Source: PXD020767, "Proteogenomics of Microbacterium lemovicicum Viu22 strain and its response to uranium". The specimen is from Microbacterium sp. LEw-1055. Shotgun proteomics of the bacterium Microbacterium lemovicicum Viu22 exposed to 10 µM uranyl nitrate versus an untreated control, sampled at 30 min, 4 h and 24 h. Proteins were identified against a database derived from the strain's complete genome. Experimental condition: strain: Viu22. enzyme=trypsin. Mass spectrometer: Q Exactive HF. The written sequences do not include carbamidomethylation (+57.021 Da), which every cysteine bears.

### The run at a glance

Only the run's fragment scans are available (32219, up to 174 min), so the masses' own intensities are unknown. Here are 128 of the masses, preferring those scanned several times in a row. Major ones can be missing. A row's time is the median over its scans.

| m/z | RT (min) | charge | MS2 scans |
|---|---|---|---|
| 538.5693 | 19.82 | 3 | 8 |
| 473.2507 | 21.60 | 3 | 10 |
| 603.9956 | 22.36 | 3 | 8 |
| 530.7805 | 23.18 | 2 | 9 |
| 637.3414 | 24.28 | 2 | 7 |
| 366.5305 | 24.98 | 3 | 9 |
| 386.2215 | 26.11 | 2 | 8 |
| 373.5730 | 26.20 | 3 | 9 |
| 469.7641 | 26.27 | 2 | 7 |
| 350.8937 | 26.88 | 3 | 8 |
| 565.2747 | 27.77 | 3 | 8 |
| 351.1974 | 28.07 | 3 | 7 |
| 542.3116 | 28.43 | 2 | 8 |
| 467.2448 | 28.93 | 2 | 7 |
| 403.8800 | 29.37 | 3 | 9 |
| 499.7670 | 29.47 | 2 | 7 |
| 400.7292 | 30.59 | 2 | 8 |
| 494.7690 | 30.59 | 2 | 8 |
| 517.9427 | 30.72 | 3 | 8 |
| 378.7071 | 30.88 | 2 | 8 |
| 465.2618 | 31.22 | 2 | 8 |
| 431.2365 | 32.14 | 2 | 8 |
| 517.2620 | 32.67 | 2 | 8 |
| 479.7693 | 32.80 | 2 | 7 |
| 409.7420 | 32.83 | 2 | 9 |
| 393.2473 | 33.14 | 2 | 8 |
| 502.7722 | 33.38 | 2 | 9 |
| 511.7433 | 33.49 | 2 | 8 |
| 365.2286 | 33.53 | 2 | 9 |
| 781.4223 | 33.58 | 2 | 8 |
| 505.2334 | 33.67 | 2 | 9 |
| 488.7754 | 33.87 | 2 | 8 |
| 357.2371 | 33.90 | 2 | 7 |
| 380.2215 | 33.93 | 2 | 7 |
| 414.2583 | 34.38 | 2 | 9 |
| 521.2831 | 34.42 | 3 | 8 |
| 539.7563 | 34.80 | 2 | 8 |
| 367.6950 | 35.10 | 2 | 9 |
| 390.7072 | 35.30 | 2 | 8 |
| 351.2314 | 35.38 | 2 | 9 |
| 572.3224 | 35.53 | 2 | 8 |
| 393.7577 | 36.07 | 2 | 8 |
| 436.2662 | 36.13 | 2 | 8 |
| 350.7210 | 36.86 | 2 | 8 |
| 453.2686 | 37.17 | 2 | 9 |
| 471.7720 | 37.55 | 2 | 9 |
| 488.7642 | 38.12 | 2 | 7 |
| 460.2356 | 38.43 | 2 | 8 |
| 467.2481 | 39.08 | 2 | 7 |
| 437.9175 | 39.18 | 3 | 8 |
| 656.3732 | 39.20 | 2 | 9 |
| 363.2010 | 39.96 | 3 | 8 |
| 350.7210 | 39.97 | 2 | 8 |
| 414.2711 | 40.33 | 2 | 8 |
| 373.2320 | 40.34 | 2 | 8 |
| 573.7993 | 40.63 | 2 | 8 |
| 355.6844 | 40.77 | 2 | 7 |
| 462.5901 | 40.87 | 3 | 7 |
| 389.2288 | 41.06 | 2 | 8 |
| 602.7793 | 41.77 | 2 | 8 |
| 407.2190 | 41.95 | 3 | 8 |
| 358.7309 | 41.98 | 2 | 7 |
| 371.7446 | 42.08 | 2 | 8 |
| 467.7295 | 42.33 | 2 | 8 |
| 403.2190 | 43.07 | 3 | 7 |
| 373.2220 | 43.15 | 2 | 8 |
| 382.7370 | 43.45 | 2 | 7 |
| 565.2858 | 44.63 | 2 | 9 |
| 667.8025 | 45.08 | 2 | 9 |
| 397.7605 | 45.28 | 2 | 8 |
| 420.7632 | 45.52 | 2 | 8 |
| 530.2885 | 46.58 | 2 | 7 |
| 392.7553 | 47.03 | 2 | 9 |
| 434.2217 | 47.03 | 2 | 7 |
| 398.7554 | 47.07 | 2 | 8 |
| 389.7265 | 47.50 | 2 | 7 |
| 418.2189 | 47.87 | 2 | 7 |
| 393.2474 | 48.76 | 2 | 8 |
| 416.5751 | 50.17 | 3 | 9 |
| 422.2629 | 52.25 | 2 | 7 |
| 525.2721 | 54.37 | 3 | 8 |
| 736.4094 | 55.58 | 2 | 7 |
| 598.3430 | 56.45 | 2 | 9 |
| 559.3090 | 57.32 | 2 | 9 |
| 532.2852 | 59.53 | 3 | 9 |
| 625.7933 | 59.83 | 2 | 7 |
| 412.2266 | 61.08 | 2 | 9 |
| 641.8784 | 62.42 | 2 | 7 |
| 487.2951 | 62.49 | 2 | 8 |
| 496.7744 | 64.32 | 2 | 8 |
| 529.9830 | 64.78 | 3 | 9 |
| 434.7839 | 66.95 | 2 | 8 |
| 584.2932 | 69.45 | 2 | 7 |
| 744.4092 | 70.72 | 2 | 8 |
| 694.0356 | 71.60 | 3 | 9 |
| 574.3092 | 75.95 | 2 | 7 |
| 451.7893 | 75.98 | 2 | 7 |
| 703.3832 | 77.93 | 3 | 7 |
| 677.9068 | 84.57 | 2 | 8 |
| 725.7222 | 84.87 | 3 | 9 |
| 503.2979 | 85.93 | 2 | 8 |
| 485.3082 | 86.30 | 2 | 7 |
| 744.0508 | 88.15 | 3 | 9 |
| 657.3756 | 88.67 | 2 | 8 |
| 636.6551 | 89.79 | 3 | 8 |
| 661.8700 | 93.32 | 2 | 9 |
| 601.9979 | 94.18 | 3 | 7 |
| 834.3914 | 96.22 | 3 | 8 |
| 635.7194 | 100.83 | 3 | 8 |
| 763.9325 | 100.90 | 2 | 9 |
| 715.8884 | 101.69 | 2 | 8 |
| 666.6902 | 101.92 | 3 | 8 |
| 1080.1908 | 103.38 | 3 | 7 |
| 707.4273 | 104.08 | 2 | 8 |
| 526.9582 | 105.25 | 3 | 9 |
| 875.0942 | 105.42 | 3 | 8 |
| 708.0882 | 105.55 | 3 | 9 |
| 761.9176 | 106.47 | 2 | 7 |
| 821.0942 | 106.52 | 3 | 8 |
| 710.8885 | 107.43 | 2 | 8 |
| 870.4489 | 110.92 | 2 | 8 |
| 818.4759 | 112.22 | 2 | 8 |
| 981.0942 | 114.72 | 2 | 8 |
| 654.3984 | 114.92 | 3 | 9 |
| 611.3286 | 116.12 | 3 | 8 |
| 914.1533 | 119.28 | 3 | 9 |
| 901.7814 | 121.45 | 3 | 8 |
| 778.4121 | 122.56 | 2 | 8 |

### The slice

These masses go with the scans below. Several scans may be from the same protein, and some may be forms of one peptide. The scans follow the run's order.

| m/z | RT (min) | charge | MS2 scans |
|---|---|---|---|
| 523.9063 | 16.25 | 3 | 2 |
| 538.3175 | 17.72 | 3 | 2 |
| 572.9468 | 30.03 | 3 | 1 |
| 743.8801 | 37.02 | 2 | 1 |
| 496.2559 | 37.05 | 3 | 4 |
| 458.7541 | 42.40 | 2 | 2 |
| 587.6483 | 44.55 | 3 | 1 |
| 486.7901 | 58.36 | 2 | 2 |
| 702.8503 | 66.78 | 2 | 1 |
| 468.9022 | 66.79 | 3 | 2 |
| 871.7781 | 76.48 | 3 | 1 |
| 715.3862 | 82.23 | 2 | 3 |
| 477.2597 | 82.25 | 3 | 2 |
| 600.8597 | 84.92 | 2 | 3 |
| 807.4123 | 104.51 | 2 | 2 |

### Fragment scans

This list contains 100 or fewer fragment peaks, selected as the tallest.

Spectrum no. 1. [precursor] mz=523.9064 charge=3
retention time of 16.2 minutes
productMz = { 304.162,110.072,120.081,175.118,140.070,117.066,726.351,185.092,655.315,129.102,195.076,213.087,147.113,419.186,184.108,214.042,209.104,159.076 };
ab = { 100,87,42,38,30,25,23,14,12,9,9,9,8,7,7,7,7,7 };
Peak labels:
110.072,immonium H
120.081,immonium F
159.076,TG internal
175.118,y1
209.104,HA internal
213.087,b2-17
304.162,y2
419.186,y3
655.315,y5
726.351,y6
Ranked matches:
  QTGSFGEHAHVDER | 90%

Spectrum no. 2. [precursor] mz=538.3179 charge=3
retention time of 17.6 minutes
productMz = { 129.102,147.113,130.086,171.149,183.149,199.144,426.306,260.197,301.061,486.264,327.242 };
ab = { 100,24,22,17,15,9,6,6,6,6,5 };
Peak labels:
129.102,y1-18
130.086,y1-17
147.113,y1
260.197,y2
327.242,b3
426.306,b4
Ranked matches:
  KVVVQNEAGSKNVIK | 90%

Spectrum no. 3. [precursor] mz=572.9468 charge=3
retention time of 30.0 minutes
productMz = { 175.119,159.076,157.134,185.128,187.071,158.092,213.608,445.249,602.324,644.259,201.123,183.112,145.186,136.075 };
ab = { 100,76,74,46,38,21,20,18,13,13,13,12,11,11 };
Peak labels:
158.092,y1-17
159.076,a2
175.119,y1
187.071,b2
445.249,y4
644.259,b6
Ranked matches:
  DAADRDTLEREAAQR | 90%

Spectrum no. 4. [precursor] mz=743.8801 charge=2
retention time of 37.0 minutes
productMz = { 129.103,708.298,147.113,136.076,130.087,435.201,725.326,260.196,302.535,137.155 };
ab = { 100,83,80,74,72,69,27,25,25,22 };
Peak labels:
129.103,y1-18
130.087,y1-17
136.076,immonium Y
147.113,y1
260.196,y2
435.201,b3
708.298,b6
Ranked matches:
  RYDTGDKLDYIK | 90%

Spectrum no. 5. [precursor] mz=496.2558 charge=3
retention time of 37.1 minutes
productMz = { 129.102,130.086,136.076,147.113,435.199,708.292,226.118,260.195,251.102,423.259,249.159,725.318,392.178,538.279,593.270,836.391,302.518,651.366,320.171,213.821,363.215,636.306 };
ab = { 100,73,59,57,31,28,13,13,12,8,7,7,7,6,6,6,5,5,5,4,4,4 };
Same neutral mass as scan 4, at another charge and at about the same time. Recurring here: that scan's b3, b6, y1 and y2.
Peak labels:
129.102,y1-18
130.086,y1-17
136.076,immonium Y
147.113,y1
260.195,y2
320.171,b2
392.178,LDY internal
423.259,y3
435.199,b3
538.279,y4
593.270,b5
651.366,y5
708.292,b6
836.391,b7
Ranked matches:
  RYDTGDKLDYIK | 99%

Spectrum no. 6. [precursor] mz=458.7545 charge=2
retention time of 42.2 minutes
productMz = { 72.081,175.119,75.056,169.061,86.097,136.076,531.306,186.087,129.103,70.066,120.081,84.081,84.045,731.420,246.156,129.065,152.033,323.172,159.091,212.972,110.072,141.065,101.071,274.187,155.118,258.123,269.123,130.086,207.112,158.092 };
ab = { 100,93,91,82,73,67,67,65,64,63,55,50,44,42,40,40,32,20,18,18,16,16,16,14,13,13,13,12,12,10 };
Peak labels:
72.081,immonium V
84.045,immonium Q-17
101.071,immonium Q
158.092,a2
159.091,immonium W
169.061,b2-17
175.119,y1
186.087,b2
258.123,AW internal
269.123,b3-18
274.187,y2
531.306,y4
731.420,y6
Ranked matches:
  GQTVAWVR | 98%

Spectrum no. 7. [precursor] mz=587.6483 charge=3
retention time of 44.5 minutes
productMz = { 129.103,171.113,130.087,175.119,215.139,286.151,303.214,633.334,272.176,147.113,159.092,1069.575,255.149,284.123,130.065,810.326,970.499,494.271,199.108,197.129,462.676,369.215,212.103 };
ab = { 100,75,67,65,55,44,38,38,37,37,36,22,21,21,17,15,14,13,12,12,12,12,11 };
Peak labels:
171.113,a2
175.119,y1
199.108,b2
284.123,PDA internal
303.214,y2
633.334,y6
970.499,y9
1069.575,y10
Ranked matches:
  TPPPDAIVSHLSGGEKR | 90%

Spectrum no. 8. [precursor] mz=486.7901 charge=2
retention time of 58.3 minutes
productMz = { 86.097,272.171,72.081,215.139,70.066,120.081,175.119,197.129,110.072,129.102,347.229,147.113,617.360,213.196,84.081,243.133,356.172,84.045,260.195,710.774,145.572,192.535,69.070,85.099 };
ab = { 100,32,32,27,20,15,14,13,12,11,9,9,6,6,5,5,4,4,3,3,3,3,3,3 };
Peak labels:
72.081,immonium V
84.045,immonium E-18
84.081,immonium K-17
86.097,immonium L/I
129.102,y1-18
147.113,y1
215.139,a2
243.133,b2
260.195,y2
347.229,y3
617.360,y6
Ranked matches:
  ELIGNVSLK | 75%
  ELIGNVSIK | 20%

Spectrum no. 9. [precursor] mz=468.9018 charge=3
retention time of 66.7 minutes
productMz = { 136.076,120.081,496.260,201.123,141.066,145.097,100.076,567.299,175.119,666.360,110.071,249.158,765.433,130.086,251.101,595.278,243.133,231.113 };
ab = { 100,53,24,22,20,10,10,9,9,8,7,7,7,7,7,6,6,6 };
Peak labels:
110.071,immonium H
120.081,immonium F
136.076,immonium Y
175.119,y1
243.133,LE internal
496.260,y4
567.299,y5
666.360,y6
Ranked matches:
  ADYLEFVAPHSR | 90%

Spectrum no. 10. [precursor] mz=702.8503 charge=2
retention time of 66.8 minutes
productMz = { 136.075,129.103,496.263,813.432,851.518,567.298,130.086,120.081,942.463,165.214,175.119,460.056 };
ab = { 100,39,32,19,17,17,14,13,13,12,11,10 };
The same neutral mass as scan 9, in a different charge state and at about the same time. The peaks in common include that scan's y1, y4 and y5.
Peak labels:
120.081,immonium F
136.075,immonium Y
175.119,y1
496.263,y4
567.298,y5
813.432,y7
Ranked matches:
  ADYLEFVAPHSR | 90%

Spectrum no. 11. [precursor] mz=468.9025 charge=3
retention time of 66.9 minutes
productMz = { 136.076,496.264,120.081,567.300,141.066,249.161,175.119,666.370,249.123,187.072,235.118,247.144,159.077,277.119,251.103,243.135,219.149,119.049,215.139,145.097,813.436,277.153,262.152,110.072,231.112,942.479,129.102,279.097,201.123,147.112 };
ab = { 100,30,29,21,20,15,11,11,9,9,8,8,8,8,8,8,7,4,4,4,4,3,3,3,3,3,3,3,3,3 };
Same neutral mass as scan 10, in a different charge state and at about the same time. The peaks in common include scan 10's y1, y4, y5 and y7.
Peak labels:
110.072,immonium H
120.081,immonium F
136.076,immonium Y
159.077,a2
175.119,y1
187.072,b2
215.139,LE-28 internal
219.149,FV-28 internal
235.118,PH internal
243.135,LE internal
247.144,FV internal
249.123,EF-28 internal
249.161,YL-28 internal
251.103,DY-28 internal
262.152,y2
277.119,EF internal
277.153,YL internal
279.097,DY internal
496.264,y4
567.300,y5
666.370,y6
813.436,y7
942.479,y8
Ranked matches:
  ADYLEFVAPHSR | 99%

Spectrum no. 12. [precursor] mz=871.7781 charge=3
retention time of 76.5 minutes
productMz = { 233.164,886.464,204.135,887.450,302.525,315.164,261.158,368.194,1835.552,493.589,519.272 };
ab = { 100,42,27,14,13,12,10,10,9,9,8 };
Peak labels:
204.135,y2
233.164,a2
261.158,b2
315.164,y3-18
368.194,PGAAA internal
519.272,y5
886.464,y10
Ranked matches:
  FIGGVDIEGRPLEDSAAPGAAASVEGK | 60%

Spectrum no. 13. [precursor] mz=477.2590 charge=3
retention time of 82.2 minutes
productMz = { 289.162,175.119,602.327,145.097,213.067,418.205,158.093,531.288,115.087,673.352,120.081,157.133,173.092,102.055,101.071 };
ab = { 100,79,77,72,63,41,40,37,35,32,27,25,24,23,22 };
Peak labels:
101.071,immonium Q
102.055,immonium E
145.097,a2
158.093,y1-17
173.092,b2
175.119,y1
289.162,y3
418.205,y4
531.288,y5
602.327,y6
Ranked matches:
  TALETQLAALEGGR | 99%

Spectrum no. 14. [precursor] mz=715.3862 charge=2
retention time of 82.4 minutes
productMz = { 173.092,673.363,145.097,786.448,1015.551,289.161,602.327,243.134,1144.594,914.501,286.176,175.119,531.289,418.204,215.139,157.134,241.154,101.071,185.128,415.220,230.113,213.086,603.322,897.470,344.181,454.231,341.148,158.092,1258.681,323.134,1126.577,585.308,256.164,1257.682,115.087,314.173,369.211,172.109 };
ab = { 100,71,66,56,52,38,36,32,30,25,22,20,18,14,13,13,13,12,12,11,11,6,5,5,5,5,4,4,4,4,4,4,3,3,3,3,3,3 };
Same neutral mass as scan 13, in a different charge state and at about the same time. The peaks in common include scan 13's b2, y1, y3, y4, y5 and y6.
Peak labels:
101.071,immonium Q
145.097,a2
157.134,AL-28 internal
158.092,y1-17
173.092,b2
175.119,y1
185.128,AL internal
215.139,LE-28 internal
230.113,TQ internal
243.134,LE internal
256.164,LAA internal
286.176,b3
289.161,y3
314.173,ALE internal
344.181,LET internal
415.220,b4
418.204,y4
531.289,y5
602.327,y6
673.363,y7
786.448,y8
897.470,y9-17
914.501,y9
1015.551,y10
1126.577,y11-18
1144.594,y11
1257.682,y12
1258.681,y12 M+1
Ranked matches:
  TALETQLAALEGGR | 99%

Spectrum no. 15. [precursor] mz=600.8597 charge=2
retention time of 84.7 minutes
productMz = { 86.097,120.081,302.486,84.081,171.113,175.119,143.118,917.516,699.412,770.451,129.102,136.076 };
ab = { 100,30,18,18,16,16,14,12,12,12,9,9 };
Peak labels:
86.097,immonium L/I
120.081,immonium F
143.118,a2
171.113,b2
175.119,y1
699.412,y7
770.451,y8
917.516,y9
Ranked matches:
  VAIFAGGIPLSR | 90%

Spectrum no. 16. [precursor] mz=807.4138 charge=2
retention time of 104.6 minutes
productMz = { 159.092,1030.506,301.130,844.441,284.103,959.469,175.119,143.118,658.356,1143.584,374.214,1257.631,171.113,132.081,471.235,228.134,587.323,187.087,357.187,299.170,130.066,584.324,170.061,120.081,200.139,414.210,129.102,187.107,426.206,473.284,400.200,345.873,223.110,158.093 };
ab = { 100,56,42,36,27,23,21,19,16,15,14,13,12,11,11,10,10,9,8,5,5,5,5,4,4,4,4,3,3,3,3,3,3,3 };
Peak labels:
143.118,a2
158.093,y1-17
159.092,immonium W
171.113,b2
175.119,y1
200.139,NI-28 internal
228.134,NI internal
299.170,NIA internal
301.130,WN internal
357.187,b3
374.214,y3
400.200,VWN internal
414.210,y7-17(2+)
471.235,b4
473.284,y4
584.324,b5
587.323,y5
658.356,y6
844.441,y7
959.469,y8
1030.506,y9
1143.584,y10
1257.631,y11
Ranked matches:
  AVWNIADWANVAQR | 99%

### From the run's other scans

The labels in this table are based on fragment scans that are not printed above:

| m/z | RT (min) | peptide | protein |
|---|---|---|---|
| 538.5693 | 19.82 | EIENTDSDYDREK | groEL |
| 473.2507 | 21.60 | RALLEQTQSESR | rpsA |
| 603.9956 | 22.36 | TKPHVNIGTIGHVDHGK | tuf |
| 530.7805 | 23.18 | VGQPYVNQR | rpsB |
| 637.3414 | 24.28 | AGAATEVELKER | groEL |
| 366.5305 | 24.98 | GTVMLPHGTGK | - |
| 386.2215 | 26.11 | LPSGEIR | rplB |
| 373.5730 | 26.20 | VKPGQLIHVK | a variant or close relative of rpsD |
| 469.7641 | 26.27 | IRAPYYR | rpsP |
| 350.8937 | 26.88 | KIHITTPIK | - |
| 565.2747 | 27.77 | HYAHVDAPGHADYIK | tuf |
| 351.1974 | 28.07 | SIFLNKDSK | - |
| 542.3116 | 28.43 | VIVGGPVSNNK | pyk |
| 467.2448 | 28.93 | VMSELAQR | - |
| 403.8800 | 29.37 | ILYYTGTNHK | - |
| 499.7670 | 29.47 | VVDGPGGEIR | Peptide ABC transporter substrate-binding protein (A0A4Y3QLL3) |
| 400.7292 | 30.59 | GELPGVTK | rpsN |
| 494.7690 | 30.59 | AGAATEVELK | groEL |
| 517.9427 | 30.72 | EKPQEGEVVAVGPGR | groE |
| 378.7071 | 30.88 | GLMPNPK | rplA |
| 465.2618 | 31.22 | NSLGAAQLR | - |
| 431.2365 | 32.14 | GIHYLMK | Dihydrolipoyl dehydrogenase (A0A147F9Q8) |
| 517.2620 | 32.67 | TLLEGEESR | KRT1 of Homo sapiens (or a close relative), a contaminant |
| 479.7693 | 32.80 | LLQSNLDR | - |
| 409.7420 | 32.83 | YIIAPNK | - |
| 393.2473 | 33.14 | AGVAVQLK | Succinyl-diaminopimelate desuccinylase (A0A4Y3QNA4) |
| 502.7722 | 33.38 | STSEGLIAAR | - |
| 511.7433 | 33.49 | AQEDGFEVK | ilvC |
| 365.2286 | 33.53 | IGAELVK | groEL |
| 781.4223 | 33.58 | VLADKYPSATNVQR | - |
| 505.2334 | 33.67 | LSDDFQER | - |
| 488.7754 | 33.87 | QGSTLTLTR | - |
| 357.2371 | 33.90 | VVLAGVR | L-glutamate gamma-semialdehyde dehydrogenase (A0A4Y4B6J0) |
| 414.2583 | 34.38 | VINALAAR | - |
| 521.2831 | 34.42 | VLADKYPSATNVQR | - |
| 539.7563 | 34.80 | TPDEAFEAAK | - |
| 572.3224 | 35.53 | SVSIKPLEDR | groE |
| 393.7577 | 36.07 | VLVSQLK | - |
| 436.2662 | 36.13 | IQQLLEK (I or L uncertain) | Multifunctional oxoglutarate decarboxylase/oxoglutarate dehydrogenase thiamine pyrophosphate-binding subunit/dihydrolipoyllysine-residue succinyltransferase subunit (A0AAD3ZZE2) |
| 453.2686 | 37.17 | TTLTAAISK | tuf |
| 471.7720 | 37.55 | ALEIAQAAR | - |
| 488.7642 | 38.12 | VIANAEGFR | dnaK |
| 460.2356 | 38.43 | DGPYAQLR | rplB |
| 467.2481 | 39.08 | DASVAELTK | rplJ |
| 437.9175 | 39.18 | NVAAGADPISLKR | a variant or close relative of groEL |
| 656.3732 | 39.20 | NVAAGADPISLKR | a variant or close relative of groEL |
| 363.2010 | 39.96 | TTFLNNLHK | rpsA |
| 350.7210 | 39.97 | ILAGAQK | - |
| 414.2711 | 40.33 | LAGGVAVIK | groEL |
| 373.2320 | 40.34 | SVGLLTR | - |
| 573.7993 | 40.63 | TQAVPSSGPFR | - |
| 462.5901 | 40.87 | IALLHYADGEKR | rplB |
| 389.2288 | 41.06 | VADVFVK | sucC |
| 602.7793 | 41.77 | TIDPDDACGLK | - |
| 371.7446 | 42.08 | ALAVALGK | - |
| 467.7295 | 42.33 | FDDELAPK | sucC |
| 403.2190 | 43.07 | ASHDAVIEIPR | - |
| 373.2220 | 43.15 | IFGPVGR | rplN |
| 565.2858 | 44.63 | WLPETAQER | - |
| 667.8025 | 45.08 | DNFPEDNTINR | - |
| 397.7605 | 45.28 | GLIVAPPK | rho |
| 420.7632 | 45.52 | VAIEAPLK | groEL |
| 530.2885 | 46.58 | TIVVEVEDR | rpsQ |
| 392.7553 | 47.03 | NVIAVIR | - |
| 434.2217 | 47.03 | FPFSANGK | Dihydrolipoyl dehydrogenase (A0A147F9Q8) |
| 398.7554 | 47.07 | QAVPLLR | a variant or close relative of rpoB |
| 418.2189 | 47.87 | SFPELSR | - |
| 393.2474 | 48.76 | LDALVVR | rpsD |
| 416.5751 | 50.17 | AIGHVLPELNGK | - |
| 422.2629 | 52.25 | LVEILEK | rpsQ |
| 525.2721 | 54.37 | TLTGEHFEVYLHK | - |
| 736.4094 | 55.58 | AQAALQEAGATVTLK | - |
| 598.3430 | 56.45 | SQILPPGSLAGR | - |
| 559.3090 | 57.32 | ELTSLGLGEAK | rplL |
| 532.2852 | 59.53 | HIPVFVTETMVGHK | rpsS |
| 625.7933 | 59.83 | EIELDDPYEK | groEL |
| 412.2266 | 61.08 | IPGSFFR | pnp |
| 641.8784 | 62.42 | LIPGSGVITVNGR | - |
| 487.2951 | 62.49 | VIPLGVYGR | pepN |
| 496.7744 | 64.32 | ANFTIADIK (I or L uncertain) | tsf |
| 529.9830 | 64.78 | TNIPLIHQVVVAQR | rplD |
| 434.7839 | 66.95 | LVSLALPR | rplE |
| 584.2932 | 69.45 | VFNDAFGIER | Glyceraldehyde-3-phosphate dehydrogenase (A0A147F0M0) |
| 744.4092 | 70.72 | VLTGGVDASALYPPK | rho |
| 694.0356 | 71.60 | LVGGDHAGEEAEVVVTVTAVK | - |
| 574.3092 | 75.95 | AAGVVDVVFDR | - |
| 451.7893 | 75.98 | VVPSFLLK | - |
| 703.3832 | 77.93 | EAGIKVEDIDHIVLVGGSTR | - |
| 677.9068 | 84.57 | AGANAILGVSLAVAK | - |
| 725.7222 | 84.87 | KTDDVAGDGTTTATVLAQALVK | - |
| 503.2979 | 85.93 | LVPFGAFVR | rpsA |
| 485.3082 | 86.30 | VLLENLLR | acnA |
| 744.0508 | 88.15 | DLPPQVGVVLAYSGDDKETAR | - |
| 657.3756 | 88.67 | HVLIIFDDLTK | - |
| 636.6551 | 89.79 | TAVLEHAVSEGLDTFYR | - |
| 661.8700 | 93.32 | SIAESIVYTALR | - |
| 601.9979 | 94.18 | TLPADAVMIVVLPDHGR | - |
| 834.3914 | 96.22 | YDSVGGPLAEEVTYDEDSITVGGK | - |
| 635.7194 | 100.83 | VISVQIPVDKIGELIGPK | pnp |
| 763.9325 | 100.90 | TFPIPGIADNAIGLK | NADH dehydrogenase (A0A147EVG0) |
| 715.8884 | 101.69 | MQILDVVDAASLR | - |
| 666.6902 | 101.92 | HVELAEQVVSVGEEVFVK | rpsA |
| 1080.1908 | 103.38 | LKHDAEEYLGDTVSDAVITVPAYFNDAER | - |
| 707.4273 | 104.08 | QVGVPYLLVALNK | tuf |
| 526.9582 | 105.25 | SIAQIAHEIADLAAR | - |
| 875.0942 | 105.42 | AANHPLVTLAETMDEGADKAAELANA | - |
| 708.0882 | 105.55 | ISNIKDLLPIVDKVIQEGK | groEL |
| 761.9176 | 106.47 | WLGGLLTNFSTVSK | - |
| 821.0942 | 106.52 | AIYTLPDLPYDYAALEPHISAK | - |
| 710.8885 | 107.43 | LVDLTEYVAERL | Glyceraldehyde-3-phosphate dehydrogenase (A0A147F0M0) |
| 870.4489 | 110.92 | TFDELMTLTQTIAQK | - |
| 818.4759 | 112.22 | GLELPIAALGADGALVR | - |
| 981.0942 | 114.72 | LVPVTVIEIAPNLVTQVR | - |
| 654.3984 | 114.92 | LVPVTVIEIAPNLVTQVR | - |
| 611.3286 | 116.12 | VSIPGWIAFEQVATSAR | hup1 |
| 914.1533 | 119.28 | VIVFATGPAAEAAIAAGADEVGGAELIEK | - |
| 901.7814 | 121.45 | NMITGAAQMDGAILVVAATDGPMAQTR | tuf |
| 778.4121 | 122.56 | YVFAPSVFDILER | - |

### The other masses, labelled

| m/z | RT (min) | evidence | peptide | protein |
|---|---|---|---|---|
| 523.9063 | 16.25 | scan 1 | QTGSFGEHAHVDER | typA |
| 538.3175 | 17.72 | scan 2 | KVVVQNEAGSKNVIK | - |
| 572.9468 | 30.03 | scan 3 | DAADRDTLEREAAQR | - |
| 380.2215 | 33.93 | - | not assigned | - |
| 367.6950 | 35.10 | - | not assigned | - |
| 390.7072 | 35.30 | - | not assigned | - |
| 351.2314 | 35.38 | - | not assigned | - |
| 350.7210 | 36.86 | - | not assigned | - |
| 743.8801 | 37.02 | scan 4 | RYDTGDKLDYIK | - |
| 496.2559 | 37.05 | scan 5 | RYDTGDKLDYIK | - |
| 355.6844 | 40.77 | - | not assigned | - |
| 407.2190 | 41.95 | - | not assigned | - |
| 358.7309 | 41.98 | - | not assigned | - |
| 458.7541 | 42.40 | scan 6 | GQTVAWVR | typA |
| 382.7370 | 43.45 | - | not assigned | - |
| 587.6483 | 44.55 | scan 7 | TPPPDAIVSHLSGGEKR | - |
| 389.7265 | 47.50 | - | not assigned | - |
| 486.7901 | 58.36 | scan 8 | ELIGNVSLK (I or L uncertain) | typA |
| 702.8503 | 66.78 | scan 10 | ADYLEFVAPHSR | - |
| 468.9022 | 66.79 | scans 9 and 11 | ADYLEFVAPHSR | - |
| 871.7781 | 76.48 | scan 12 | FIGGVDIEGRPLEDSAAPGAAASVEGK (uncertain) | - |
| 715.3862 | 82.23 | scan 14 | TALETQLAALEGGR | - |
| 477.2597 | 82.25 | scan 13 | TALETQLAALEGGR | - |
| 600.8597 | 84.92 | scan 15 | VAIFAGGIPLSR | - |
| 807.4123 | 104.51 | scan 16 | AVWNIADWANVAQR | - |

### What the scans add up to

- Scans 1, 6 and 8: 3 peptides of Translational GTPase TypA (typA, A0ACD4B2Q7, Microbacterium maritypicum). These scans cover residues 32-45, 260-267 and 365-373 of its 637 residues.